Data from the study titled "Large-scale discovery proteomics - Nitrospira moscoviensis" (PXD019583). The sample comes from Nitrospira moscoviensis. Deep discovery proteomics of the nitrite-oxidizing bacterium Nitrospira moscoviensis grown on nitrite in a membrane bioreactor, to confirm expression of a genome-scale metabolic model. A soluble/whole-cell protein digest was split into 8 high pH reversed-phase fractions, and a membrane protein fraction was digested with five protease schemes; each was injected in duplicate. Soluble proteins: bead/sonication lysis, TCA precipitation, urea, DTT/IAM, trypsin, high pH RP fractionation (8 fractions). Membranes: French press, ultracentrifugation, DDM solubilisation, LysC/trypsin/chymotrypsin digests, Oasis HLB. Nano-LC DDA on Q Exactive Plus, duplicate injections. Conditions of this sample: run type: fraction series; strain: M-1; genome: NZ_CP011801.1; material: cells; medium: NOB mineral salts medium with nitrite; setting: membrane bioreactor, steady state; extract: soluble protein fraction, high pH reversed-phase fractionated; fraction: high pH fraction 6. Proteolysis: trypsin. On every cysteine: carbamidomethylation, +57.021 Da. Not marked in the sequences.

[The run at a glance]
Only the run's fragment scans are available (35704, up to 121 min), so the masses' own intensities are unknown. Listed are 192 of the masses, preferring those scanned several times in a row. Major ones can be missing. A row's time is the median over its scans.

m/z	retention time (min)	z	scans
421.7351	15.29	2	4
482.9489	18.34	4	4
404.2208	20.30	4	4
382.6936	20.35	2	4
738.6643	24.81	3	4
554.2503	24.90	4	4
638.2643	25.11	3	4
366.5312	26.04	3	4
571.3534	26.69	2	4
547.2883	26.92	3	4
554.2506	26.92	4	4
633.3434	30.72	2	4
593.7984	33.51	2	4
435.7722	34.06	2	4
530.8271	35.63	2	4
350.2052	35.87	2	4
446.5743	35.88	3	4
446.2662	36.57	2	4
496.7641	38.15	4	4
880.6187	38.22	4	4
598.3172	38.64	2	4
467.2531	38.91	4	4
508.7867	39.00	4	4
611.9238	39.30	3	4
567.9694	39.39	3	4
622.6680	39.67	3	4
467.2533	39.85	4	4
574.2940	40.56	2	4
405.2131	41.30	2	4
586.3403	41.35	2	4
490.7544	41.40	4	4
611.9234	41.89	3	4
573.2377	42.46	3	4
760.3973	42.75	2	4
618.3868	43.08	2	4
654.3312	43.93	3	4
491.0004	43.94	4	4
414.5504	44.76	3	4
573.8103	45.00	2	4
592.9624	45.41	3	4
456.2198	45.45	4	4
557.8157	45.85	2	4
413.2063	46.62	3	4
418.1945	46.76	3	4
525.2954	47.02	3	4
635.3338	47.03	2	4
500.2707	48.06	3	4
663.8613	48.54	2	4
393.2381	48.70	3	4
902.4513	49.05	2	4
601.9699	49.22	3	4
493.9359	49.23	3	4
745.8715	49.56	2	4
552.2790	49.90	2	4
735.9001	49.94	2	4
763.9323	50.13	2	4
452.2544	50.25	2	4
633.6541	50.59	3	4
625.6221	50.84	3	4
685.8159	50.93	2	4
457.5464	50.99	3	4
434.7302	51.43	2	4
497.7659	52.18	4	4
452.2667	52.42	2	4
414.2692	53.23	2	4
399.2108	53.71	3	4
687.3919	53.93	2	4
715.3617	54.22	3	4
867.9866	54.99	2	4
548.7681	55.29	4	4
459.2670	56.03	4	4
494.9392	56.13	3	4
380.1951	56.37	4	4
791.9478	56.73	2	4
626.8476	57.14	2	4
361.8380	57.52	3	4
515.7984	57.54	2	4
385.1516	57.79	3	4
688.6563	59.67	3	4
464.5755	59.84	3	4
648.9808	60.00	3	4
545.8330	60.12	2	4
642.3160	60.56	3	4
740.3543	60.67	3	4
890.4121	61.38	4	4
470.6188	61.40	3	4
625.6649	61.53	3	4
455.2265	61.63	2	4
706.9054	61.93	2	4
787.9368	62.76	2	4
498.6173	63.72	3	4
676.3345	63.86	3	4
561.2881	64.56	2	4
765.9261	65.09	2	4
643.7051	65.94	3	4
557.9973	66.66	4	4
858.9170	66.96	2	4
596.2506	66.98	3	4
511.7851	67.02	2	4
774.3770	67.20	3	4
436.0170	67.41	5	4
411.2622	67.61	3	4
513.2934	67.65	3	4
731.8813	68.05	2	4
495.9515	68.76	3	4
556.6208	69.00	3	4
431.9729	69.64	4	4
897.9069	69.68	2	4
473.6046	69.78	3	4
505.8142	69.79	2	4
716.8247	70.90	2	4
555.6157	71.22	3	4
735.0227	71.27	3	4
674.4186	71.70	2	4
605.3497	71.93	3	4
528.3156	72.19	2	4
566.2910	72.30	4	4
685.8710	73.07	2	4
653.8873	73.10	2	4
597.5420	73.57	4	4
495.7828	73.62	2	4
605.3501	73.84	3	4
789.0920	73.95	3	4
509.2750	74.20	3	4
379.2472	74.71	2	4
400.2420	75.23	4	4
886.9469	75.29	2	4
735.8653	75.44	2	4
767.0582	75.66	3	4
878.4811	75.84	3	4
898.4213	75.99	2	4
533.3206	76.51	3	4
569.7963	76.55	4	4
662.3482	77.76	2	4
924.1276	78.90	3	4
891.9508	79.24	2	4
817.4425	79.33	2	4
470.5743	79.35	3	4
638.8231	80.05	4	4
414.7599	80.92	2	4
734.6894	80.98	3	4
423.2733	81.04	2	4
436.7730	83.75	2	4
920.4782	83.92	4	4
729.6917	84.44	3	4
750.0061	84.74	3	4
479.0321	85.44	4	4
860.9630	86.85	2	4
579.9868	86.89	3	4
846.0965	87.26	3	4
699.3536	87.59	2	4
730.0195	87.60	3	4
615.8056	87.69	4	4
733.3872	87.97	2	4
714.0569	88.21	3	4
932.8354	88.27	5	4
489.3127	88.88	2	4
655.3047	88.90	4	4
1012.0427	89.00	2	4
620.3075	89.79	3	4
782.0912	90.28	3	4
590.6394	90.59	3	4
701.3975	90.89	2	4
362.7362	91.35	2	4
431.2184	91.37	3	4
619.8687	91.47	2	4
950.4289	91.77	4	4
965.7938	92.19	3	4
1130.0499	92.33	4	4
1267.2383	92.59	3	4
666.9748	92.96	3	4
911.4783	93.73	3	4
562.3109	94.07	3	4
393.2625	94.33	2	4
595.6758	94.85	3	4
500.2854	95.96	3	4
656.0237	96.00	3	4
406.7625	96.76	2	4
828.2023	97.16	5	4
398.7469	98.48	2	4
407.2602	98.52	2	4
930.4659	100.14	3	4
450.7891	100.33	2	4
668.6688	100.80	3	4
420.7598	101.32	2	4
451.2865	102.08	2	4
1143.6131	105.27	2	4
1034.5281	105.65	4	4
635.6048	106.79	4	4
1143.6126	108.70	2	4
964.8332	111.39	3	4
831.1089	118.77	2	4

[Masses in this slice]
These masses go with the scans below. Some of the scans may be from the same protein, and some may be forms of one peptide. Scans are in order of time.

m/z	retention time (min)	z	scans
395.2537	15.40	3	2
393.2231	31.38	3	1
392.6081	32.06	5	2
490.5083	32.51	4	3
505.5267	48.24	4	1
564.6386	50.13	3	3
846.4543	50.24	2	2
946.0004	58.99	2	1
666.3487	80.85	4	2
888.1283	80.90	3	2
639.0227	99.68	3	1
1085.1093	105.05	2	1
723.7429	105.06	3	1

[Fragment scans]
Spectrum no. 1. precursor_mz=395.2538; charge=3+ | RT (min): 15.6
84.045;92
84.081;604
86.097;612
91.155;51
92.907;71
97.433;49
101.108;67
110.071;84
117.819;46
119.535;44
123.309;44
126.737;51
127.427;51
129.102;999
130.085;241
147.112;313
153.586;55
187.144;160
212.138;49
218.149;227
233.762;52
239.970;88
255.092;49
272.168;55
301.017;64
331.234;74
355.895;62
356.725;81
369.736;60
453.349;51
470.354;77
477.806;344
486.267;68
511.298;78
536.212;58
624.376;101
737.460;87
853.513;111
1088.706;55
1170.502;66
ID: TKGRPTVLLAK [strong, 90%]
Assigned peaks: y1 (147.112) | y2 (218.149) | y3 (331.234) | y9^2+ (477.806) | b8 (853.513) | y1-H2O (129.102) | y1-NH3 (130.085) | b2-H2O (212.138) | Imm-K-NH3 (84.081) | Imm-L/I (86.097) | Imm-K (101.108)

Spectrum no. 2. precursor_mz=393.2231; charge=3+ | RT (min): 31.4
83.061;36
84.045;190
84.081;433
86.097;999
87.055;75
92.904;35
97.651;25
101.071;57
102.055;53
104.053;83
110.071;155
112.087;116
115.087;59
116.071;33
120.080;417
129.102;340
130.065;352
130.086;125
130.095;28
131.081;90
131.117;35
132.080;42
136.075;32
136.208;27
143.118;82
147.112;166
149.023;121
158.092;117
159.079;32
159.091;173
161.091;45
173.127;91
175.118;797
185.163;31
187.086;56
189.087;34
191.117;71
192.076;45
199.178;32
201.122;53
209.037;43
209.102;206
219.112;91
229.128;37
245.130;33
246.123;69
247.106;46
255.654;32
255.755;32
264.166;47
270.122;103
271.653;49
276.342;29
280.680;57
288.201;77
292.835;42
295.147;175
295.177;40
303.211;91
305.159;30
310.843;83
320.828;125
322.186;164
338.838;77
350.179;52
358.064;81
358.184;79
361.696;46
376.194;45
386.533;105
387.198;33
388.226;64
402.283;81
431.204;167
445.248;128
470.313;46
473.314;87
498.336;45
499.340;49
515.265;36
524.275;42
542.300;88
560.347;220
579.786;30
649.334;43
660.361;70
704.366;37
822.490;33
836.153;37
ID: not identified

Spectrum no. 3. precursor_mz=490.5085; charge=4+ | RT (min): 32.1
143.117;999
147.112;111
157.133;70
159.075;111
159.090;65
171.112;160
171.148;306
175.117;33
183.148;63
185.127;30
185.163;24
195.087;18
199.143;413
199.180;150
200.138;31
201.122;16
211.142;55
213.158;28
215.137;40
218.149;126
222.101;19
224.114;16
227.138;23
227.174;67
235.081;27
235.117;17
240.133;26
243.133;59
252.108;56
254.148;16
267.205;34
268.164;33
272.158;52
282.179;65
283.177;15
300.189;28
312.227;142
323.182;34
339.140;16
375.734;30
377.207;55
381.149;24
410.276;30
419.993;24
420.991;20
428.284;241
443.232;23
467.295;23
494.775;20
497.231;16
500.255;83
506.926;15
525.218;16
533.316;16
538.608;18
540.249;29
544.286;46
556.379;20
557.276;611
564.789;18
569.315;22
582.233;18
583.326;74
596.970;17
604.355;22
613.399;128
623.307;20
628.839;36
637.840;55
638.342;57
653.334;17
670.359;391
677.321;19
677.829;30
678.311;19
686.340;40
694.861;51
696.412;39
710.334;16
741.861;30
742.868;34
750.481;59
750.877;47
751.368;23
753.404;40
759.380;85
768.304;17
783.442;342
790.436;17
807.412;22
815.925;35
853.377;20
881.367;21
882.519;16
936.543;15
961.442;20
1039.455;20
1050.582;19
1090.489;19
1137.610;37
ID: GISAIENHSNWHGKPLAK [very strong, 99%]
Assigned peaks: y1 (147.112) | y2 (218.149) | y4 (428.284) | y5 (556.379) | y6 (613.399) | y7^2+ (375.734) | y8 (936.543) | y9 (1050.582) | y10 (1137.610) | y10^2+ (569.315) | y11^2+ (637.840) | y12^2+ (694.861) | y13^2+ (759.380) | y14^2+ (815.925) | y14^3+ (544.286) | y16^3+ (596.970) | b2 (171.112) | y2-H2O (200.138) | y2-NH3 (201.122) | y4-H2O (410.276) | y11-H2O^2+ (628.839) | y12-NH3^2+ (686.340) | y13-NH3^2+ (750.877) | y14-NH3^2+ (807.412) | b3-H2O (240.133) | a2 (143.117) | ISA-H2O internal (254.148) | ISA internal (272.158) | PLA internal (282.179) | GKP internal (283.177) | HGK internal (323.182) | NHS internal (339.140) | ENH internal (381.149) | HSNW internal (525.218) | Imm-W (159.090) | y11^2+ isotope (638.342)
Likely co-fragmented peptide: VVILGGGPNR [z=2] - y1 (175.117) | b2 (199.143) | b3 (312.227) | y4 (443.232) | y5 (500.255) | y6 (557.276) | y7 (670.359) | y8 (783.442)

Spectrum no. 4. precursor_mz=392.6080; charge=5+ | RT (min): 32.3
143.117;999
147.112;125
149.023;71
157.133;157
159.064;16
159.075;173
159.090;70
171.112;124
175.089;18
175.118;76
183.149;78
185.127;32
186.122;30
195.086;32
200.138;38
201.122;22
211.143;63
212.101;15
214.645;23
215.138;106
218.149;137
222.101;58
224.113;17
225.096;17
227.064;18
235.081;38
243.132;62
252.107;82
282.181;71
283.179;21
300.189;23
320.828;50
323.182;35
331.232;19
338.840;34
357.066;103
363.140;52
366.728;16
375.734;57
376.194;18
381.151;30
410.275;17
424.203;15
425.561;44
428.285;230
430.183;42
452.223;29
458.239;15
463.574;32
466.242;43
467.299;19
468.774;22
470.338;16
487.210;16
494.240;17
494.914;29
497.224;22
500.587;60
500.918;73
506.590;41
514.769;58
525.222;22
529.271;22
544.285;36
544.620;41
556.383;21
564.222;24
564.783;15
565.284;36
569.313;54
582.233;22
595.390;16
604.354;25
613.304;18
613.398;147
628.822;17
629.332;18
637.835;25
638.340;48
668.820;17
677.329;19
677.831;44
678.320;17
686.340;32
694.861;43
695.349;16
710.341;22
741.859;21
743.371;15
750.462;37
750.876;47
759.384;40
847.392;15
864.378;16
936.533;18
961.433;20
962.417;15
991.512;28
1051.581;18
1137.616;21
Same neutral mass as scan 3, at another charge and at about the same time. The peaks in common include that scan's y7^2+, y8, y10, y10^2+, y11^2+, y12^2+, y13^2+ and y14^3+.
ID: GISAIENHSNWHGKPLAK [very strong, 99%]
Assigned peaks: y1 (147.112) | y2 (218.149) | y3 (331.232) | y4 (428.285) | y4^2+ (214.645) | y5 (556.383) | y6 (613.398) | y7 (750.462) | y7^2+ (375.734) | y8 (936.533) | y8^2+ (468.774) | y10 (1137.616) | y10^2+ (569.313) | y11^2+ (637.835) | y11^3+ (425.561) | y12^2+ (694.861) | y12^3+ (463.574) | y13^2+ (759.384) | y13^3+ (506.590) | y14^3+ (544.285) | b2 (171.112) | y2-H2O (200.138) | y2-NH3 (201.122) | y4-H2O (410.275) | y11-NH3^2+ (629.332) | y12-NH3^2+ (686.340) | y13-NH3^2+ (750.876) | a2 (143.117) | AI-CO internal (157.133) | SA internal (159.075) | PL-CO internal (183.149) | AI internal (185.127) | GK internal (186.122) | HG internal (195.086) | PL internal (211.143) | IE-CO internal (215.138) | NH-CO internal (224.113) | HS internal (225.096) | IE internal (243.132) | NH internal (252.107) | PLA internal (282.181) | HGK internal (323.182) | ENH-H2O internal (363.140) | ENH internal (381.151) | HSNW internal (525.222) | Imm-W (159.090) | y14^3+ isotope (544.620)

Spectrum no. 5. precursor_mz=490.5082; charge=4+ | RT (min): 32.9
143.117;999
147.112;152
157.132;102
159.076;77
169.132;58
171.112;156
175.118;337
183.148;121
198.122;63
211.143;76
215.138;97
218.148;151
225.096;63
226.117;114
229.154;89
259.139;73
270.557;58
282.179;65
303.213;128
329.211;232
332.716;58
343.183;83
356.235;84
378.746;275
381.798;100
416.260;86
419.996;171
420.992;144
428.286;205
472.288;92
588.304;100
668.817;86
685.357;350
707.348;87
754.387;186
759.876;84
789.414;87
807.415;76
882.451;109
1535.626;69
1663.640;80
The same neutral mass as scan 4, in a different charge state. The peaks in common include that scan's b2, y1, y2 and y4.
ID: GISAIENHSNWHGKPLAK [strong, 90%]
Assigned peaks: y1 (147.112) | y2 (218.148) | y4 (428.286) | b2 (171.112) | a2 (143.117) | PLA internal (282.179)

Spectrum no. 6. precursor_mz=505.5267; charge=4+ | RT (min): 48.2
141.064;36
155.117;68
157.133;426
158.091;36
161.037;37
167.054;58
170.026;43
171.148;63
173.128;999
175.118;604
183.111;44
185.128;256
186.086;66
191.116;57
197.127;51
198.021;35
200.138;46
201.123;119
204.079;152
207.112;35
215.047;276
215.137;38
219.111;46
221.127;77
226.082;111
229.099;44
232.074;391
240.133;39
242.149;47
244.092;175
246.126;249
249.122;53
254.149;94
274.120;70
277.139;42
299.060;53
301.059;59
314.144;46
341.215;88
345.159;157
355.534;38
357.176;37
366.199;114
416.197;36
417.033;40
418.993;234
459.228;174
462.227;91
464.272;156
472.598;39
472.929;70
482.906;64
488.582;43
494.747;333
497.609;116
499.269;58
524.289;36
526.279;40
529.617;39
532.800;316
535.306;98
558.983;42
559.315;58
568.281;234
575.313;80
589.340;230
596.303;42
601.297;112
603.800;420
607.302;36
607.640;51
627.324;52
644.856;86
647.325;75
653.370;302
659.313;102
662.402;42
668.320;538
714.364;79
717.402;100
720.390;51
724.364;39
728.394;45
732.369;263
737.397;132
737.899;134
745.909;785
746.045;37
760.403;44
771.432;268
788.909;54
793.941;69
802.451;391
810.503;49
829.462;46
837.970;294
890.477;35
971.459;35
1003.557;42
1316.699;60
ID: ACLALGQQLHRPVLTADR [very strong, 99%]
Assigned peaks: y1 (175.118) | y4 (462.227) | y5 (575.313) | y7 (771.432) | y8^2+ (464.272) | y9^2+ (532.800) | y9^3+ (355.534) | y10^2+ (589.340) | y11^2+ (653.370) | y12^2+ (717.402) | y13^2+ (745.909) | y13^3+ (497.609) | y14^2+ (802.451) | y14^3+ (535.306) | y15^2+ (837.970) | y15^3+ (558.983) | b2 (232.074) | b3 (345.159) | b4 (416.197) | b7 (714.364) | y1-NH3 (158.091) | y9-NH3^2+ (524.289) | y11-NH3^2+ (644.856) | y13-NH3^2+ (737.397) | y14-NH3^2+ (793.941) | y15-NH3^2+ (829.462) | a2 (204.079) | LA-CO internal (157.133) | LA internal (185.128) | GQ internal (186.086) | PV internal (197.127) | LT internal (215.137) | QL internal (242.149) | CL-CO internal (246.126) | CL internal (274.120) | GQQ internal (314.144) | y15^3+ isotope (559.315) | y13-NH3^2+ isotope (737.899)

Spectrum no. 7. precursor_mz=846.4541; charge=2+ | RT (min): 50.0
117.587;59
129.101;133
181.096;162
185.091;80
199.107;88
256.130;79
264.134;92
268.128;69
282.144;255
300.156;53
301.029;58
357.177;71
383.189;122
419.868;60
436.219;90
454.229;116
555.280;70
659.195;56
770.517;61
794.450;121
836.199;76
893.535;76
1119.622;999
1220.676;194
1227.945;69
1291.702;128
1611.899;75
ID: PTTTATPEVLAALHNR [strong, 90%]
Assigned peaks: y7 (794.450) | y8 (893.535) | y10 (1119.622) | y11 (1220.676) | y12 (1291.702) | b2 (199.107) | b3 (300.156) | b2-H2O (181.096) | b3-H2O (282.144) | b4-H2O (383.189) | b5-H2O (454.229) | b6-H2O (555.280)

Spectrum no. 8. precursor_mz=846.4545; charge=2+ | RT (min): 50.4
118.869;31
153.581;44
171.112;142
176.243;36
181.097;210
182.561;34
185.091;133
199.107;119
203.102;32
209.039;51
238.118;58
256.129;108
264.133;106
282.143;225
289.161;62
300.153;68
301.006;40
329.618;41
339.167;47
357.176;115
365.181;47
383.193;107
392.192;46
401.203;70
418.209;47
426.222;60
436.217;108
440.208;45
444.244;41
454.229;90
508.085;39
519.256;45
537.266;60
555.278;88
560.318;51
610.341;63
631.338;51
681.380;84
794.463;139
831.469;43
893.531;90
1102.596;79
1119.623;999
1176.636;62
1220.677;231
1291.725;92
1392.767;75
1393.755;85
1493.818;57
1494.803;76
Same precursor as scan 7 and at about the same time. Recurring here: scan 7's b2, b3, y7, y8, y10, y11 and y12.
ID: PTTTATPEVLAALHNR [very strong, 99%]
Assigned peaks: y2 (289.161) | y3 (426.222) | y5 (610.341) | y6 (681.380) | y7 (794.463) | y8 (893.531) | y10 (1119.623) | y10^2+ (560.318) | y11 (1220.677) | y12 (1291.725) | y13 (1392.767) | y14 (1493.818) | b2 (199.107) | b3 (300.153) | b4 (401.203) | y10-NH3 (1102.596) | b2-H2O (181.097) | b3-H2O (282.143) | b4-H2O (383.193) | b5-H2O (454.229) | b6-H2O (555.278) | a2 (171.112) | TT-H2O internal (185.091) | TT internal (203.102)

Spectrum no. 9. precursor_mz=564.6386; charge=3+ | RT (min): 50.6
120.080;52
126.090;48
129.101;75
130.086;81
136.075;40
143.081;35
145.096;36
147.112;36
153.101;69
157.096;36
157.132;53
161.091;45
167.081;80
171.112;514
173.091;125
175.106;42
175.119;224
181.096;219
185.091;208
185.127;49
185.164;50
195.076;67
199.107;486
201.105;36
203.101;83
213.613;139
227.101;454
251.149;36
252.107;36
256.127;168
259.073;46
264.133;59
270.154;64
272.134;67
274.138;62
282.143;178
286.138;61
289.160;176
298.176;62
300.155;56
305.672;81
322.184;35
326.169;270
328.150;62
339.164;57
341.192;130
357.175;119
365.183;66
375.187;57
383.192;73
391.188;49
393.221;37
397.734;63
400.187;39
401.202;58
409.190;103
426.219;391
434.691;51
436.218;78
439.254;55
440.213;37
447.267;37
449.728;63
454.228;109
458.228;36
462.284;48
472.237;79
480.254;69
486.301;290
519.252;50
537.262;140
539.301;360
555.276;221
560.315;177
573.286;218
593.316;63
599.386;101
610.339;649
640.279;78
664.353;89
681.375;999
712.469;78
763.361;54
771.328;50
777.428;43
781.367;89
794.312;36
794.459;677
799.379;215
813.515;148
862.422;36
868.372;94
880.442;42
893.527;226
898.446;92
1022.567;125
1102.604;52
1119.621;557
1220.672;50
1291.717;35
Same neutral mass as scan 7, at another charge. The peaks in common include that scan's b2, b3, y7, y8, y10, y11 and y12.
ID: PTTTATPEVLAALHNR [very strong, 99%]
Assigned peaks: y1 (175.119) | y2 (289.160) | y3 (426.219) | y3^2+ (213.613) | y4 (539.301) | y4^2+ (270.154) | y5 (610.339) | y5^2+ (305.672) | y6 (681.375) | y6^2+ (341.192) | y7 (794.459) | y7^2+ (397.734) | y8 (893.527) | y8^2+ (447.267) | y9 (1022.567) | y10 (1119.621) | y10^2+ (560.315) | y11 (1220.672) | y12 (1291.717) | b2 (199.107) | b3 (300.155) | b4 (401.202) | b5 (472.237) | b6 (573.286) | b8 (799.379) | b9 (898.446) | y2-NH3 (272.134) | y3-NH3 (409.190) | y5-NH3 (593.316) | y6-NH3 (664.353) | y7-NH3 (777.428) | y10-NH3 (1102.604) | b2-H2O (181.096) | b3-H2O (282.143) | b4-H2O (383.192) | b5-H2O (454.228) | b6-H2O (555.276) | b8-H2O (781.367) | b9-H2O (880.442) | a2 (171.112) | AA internal (143.081) | TA-CO internal (145.096) | LA-CO internal (157.132) | TA internal (173.091) | TT-CO internal (175.106) | TT-H2O internal (185.091) | LA internal (185.127) | TT internal (203.101) | PE internal (227.101) | LH internal (251.149) | HN internal (252.107) | TTA-H2O internal (256.127) | TTA internal (274.138) | ALH internal (322.184) | PEV internal (326.169) | TPE internal (328.150) | TTTA internal (375.187) | AALH internal (393.221) | PEVL internal (439.254)
Likely co-fragmented peptide: TSQTLIPTLR [z=2] - y4 (486.301) | y5 (599.386) | y6 (712.469) | y7 (813.515)

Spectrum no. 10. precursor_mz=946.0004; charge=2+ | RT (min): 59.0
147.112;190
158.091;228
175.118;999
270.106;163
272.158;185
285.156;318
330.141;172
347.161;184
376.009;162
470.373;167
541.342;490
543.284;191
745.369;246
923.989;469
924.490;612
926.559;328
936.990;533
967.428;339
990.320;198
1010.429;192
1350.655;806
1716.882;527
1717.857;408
ID: TGLLRPATSNYGLSLGDR [weak, 60%]; alternatively something unlisted [weak, 40%]
Assigned peaks: y1 (175.118) | y3 (347.161) | y13 (1350.655) | b3 (272.158) | b5 (541.342) | b17 (1716.882) | y1-NH3 (158.091) | y3-NH3 (330.141) | y14-NH3^2+ (745.369) | precursor-H2O^2+ (936.990)

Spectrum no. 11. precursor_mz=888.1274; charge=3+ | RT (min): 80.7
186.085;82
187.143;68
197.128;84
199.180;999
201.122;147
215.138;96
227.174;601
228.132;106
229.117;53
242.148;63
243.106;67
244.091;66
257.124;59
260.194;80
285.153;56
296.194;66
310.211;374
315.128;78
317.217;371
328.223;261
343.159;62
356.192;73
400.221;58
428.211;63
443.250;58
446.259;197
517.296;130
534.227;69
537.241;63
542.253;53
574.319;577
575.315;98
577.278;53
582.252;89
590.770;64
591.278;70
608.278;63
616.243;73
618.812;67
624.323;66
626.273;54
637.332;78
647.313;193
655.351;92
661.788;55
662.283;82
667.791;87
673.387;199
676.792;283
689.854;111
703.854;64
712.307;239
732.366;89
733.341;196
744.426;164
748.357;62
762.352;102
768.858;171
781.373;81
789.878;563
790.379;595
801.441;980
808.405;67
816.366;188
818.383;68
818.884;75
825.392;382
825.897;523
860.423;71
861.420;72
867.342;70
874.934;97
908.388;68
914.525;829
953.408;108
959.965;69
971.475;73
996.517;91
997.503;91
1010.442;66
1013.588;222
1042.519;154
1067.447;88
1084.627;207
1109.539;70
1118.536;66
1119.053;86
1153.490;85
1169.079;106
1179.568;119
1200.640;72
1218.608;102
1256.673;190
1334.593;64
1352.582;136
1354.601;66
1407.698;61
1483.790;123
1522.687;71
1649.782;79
ID: ILTVEDHYAHGGLGDAVLGAVGAEGIK [very strong, 99%]
Assigned peaks: y2 (260.194) | y3 (317.217) | y4 (446.259) | y5 (517.296) | y6 (574.319) | y7 (673.387) | y8 (744.426) | y9 (801.441) | y10 (914.525) | y11 (1013.588) | y12 (1084.627) | y14 (1256.673) | y17 (1483.790) | y21^2+ (996.517) | y23^2+ (1118.536) | y25^2+ (1218.608) | b2 (227.174) | b3 (328.223) | b7 (808.405) | b8 (971.475) | b9 (1042.519) | b10 (1179.568) | b11^2+ (618.812) | b12^2+ (647.313) | b13^2+ (703.854) | b14^2+ (732.366) | b15^2+ (789.878) | b16 (1649.782) | b16^2+ (825.392) | b17^2+ (874.934) | b19^2+ (959.965) | y23-H2O^2+ (1109.539) | b3-H2O (310.211) | a2 (199.180) | LT-CO internal (187.143) | LT-H2O internal (197.128) | TV internal (201.122) | LT internal (215.138) | GGL internal (228.132) | VE internal (229.117) | LGA internal (242.148) | GDA internal (244.091) | GGLG internal (285.153) | GAEG internal (315.128) | GLGD internal (343.159) | LTVE internal (443.250) | b15^2+ isotope (790.379) | b16^2+ isotope (825.897)

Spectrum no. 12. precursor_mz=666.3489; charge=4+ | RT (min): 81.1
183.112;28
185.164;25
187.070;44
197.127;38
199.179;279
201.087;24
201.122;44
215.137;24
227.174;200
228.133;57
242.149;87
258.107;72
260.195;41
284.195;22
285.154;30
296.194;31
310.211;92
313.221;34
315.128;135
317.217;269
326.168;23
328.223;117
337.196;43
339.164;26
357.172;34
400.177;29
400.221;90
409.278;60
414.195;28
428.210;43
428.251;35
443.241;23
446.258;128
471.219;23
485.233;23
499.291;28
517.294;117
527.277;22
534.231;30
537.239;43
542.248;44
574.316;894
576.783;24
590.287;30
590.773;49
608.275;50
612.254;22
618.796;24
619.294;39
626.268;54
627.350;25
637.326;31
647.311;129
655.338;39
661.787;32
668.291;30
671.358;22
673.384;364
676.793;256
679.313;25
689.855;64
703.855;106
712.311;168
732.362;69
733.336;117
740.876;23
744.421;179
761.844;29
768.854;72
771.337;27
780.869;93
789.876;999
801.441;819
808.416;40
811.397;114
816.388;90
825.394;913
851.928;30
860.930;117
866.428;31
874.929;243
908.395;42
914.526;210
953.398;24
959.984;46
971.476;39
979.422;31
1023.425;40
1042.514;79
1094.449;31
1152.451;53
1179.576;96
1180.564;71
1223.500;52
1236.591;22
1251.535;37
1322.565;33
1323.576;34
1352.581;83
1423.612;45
Same neutral mass as scan 11, in a different charge state and at about the same time. Recurring here: that scan's y3, y4, y5, y6, y7, y8, y9 and y10.
ID: ILTVEDHYAHGGLGDAVLGAVGAEGIK [very strong, 99%]
Assigned peaks: y2 (260.195) | y3 (317.217) | y4 (446.258) | y5 (517.294) | y6 (574.316) | y7 (673.384) | y7^2+ (337.196) | y8 (744.421) | y9 (801.441) | y10 (914.526) | b2 (227.174) | b3 (328.223) | b6 (671.358) | b7 (808.416) | b8 (971.476) | b9 (1042.514) | b10 (1179.576) | b10^2+ (590.287) | b11 (1236.591) | b11^2+ (618.796) | b12^2+ (647.311) | b13^2+ (703.855) | b14^2+ (732.362) | b15^2+ (789.876) | b16^2+ (825.394) | b17^2+ (874.929) | b19^2+ (959.984) | y4-H2O (428.251) | b3-H2O (310.211) | b4-H2O (409.278) | b15-H2O^2+ (780.869) | b16-H2O^2+ (816.388) | a2 (199.179) | TV-H2O internal (183.112) | DA internal (187.070) | LT-H2O internal (197.127) | AE internal (201.087) | TV internal (201.122) | LT internal (215.137) | GGL internal (228.133) | LGA internal (242.149) | GAE internal (258.107) | AVL internal (284.195) | GGLG internal (285.154) | GAEG internal (315.128) | LGDA internal (357.172)

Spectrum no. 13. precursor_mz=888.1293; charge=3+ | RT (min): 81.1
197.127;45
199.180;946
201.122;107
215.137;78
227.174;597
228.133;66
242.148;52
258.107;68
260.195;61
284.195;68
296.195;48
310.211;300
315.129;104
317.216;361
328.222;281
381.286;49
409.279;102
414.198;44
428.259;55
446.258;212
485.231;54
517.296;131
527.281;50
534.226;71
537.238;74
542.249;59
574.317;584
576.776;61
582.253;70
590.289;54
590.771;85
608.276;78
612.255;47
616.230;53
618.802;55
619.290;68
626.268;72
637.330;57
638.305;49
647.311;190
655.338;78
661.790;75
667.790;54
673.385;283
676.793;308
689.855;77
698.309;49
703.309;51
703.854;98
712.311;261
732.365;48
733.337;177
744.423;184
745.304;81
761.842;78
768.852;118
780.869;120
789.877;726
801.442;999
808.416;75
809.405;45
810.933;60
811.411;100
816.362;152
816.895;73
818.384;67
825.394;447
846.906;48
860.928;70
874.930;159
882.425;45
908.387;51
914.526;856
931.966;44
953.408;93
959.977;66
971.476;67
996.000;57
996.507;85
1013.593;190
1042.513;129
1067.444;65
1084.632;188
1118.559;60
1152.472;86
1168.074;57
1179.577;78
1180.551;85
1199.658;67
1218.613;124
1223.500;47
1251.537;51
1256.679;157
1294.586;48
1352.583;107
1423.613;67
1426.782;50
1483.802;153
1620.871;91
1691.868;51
The same neutral mass as scan 12, in a different charge state and at about the same time. The peaks in common include that scan's y3, y4, y5, y6, y7, y8, y9 and y10.
ID: ILTVEDHYAHGGLGDAVLGAVGAEGIK [very strong, 99%]
Assigned peaks: y2 (260.195) | y3 (317.216) | y4 (446.258) | y5 (517.296) | y6 (574.317) | y7 (673.385) | y8 (744.423) | y9 (801.442) | y10 (914.526) | y11 (1013.593) | y12 (1084.632) | y13 (1199.658) | y14 (1256.679) | y16 (1426.782) | y17 (1483.802) | y18 (1620.871) | y18^2+ (810.933) | y21^2+ (996.507) | y24^2+ (1168.074) | y25^2+ (1218.613) | b2 (227.174) | b3 (328.222) | b7 (808.416) | b8 (971.476) | b9 (1042.513) | b10 (1179.577) | b10^2+ (590.289) | b11^2+ (618.802) | b12^2+ (647.311) | b13^2+ (703.854) | b14^2+ (732.365) | b15^2+ (789.877) | b16^2+ (825.394) | b17^2+ (874.930) | b19^2+ (959.977) | b3-H2O (310.211) | b4-H2O (409.279) | b12-H2O^2+ (638.305) | b15-H2O^2+ (780.869) | a2 (199.180) | LT-H2O internal (197.127) | TV internal (201.122) | LT internal (215.137) | GGL internal (228.133) | LGA internal (242.148) | GAE internal (258.107) | AVL internal (284.195) | GAEG internal (315.129)

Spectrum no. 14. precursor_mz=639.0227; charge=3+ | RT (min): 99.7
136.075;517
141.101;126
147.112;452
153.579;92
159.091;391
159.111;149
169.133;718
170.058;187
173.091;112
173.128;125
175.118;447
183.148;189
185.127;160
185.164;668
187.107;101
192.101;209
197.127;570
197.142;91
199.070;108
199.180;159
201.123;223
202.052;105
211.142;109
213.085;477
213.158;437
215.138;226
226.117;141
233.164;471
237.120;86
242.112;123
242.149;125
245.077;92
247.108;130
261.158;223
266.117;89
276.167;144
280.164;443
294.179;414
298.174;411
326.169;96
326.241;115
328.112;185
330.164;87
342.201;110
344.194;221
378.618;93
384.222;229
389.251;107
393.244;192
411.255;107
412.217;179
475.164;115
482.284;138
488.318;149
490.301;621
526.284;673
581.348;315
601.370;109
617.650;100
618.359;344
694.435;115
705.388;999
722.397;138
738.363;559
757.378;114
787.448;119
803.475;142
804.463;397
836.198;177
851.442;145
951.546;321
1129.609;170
ID: FLPVTIDPDIVSGAPVFK [very strong, 99%]
Assigned peaks: y1 (147.112) | y2 (294.179) | y3 (393.244) | y3^2+ (197.127) | y4 (490.301) | y6 (618.359) | y7 (705.388) | y8 (804.463) | y11 (1129.609) | b2 (261.158) | y2-H2O (276.167) | y7-H2O^2+ (344.194) | a2 (233.164) | GAP internal (226.117) | PVT-H2O internal (280.164) | PVT internal (298.174) | IDP internal (326.169) | DPD internal (328.112) | TID internal (330.164) | LPVT internal (411.255) | PVTID internal (526.284)
Likely co-fragmented peptide: YTLSEEEIWAIVAHVR [z=3] - y1 (175.118) | y4 (482.284) | y5 (581.348) | y6 (694.435) | y8 (951.546)

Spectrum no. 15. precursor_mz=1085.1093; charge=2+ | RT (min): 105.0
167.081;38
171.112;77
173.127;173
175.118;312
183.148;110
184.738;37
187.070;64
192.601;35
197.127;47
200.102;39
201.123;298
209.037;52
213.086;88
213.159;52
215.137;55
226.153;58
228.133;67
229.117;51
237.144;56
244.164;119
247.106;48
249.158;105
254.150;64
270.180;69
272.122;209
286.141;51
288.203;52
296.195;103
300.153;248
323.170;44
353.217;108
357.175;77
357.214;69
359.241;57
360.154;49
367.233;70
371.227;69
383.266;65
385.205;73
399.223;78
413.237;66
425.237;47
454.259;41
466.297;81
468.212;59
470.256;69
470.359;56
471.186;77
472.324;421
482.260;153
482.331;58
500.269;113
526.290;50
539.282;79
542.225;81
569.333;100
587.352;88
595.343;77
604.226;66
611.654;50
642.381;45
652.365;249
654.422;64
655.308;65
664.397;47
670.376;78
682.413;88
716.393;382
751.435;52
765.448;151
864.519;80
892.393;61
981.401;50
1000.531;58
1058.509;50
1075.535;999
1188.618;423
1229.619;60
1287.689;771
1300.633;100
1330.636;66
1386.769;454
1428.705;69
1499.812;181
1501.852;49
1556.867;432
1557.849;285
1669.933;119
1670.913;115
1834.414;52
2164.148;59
ID: TVLGELGLVVIPFDEDLALR [very strong, 99%]
Assigned peaks: y1 (175.118) | y2 (288.203) | y3 (359.241) | y4 (472.324) | y5 (587.352) | y6 (716.393) | y9 (1075.535) | y10 (1188.618) | y11 (1287.689) | y12 (1386.769) | y14 (1556.867) | y15 (1669.933) | b2 (201.123) | b4 (371.227) | b5 (500.269) | b7 (670.376) | y5-H2O (569.333) | y9-NH3 (1058.509) | b3-H2O (296.195) | b4-H2O (353.217) | b5-H2O (482.260) | b6-H2O (595.343) | b7-H2O (652.365) | b8-H2O (765.448) | b9-H2O (864.519) | a2 (173.127) | a7 (642.381) | LG internal (171.112) | GE internal (187.070) | VL internal (213.159) | DL internal (229.117) | VLG internal (270.180) | LGE internal (300.153) | GELG internal (357.175) | PFD internal (360.154) | LGLV internal (383.266) | VLGE internal (399.223) | LGEL internal (413.237) | PFDED internal (604.226)

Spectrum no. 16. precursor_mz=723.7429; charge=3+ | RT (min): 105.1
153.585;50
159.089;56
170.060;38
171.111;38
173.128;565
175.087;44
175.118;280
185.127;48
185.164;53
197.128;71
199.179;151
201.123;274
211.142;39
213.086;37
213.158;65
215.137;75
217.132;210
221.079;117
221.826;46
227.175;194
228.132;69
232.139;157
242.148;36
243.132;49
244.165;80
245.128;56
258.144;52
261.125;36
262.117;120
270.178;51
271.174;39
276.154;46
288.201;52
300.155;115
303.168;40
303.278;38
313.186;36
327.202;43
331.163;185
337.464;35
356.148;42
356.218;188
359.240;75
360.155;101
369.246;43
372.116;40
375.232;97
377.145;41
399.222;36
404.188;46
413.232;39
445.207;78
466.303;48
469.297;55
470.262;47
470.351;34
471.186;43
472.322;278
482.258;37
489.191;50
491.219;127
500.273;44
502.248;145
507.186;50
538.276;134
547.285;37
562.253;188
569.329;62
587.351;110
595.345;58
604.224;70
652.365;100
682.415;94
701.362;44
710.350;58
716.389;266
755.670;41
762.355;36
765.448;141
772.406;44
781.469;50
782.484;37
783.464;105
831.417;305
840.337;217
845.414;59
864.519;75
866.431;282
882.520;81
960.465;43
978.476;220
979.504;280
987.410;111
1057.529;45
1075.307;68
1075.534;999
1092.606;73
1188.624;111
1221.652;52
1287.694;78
Same neutral mass as scan 15, at another charge and at about the same time. Recurring here: scan 15's y2, y3, y4, y5, y6, y9, y10 and y11.
ID: TVLGELGLVVIPFDEDLALR [very strong, 99%]
Assigned peaks: y1 (175.118) | y2 (288.201) | y3 (359.240) | y4 (472.322) | y5 (587.351) | y6 (716.389) | y7 (831.417) | y8 (978.476) | y9 (1075.534) | y9^2+ (538.276) | y10 (1188.624) | y11 (1287.694) | b2 (201.123) | b5 (500.273) | b8 (783.464) | b9 (882.520) | y2-NH3 (271.174) | y5-H2O (569.329) | y8-H2O (960.465) | y9-H2O (1057.529) | b5-H2O (482.258) | b6-H2O (595.345) | b7-H2O (652.365) | b8-H2O (765.448) | b9-H2O (864.519) | a2 (173.128) | LG internal (171.111) | LA internal (185.127) | VL-CO internal (185.164) | IP internal (211.142) | VL internal (213.158) | EL-CO internal (215.137) | PF-CO internal (217.132) | EL internal (243.132) | PF internal (245.128) | VLG internal (270.178) | LGE internal (300.155) | PFD internal (360.155) | GLVV internal (369.246) | VLGE internal (399.222) | PFDED internal (604.224)
Likely co-fragmented peptide: LLEIIGVYGDSLR [z=2] - b2 (227.175) | b3 (356.218) | y3 (375.232) | y5 (547.285) | y8 (866.431) | y10 (1092.606)

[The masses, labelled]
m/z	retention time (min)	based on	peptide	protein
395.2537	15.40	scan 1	TKGRPTVLLAK	Tktl
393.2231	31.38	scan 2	no label	-
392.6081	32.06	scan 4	GISAIENHSNWHGKPLAK	Tktl
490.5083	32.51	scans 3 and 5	GISAIENHSNWHGKPLAK	Tktl
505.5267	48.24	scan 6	ACLALGQQLHRPVLTADR	PIN domain-containing protein (A0A0K2GEP3)
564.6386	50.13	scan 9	PTTTATPEVLAALHNR	Tktl
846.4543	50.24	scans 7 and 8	PTTTATPEVLAALHNR	Tktl
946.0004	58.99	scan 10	TGLLRPATSNYGLSLGDR (uncertain)	PIN domain-containing protein (A0A0K2GEP3), if the peptide is right
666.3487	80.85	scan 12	ILTVEDHYAHGGLGDAVLGAVGAEGIK	Tktl
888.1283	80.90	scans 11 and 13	ILTVEDHYAHGGLGDAVLGAVGAEGIK	Tktl
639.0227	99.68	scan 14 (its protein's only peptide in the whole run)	FLPVTIDPDIVSGAPVFK	DUF433 domain-containing protein (A0A0K2GGN7) (rests on one peptide)
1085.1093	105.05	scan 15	TVLGELGLVVIPFDEDLALR	PIN domain-containing protein (A0A0K2GEP3)
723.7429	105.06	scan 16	TVLGELGLVVIPFDEDLALR	PIN domain-containing protein (A0A0K2GEP3)

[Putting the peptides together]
- Scans 1, 3, 4, 5, 7, 8, 9, 11, 12 and 13: 4 peptides of Transketolase (Tktl, A0A0K2GG43). These scans cover residues 2-17, 233-243, 249-266 and 557-583 of its 621 residues.
- Scans 6, 15 and 16: 2 peptides of PIN domain-containing protein (NITMOv2_3011, A0A0K2GEP3). These scans cover residues 57-76 and 95-112 of its 127 residues. Scan 10 may belong here too.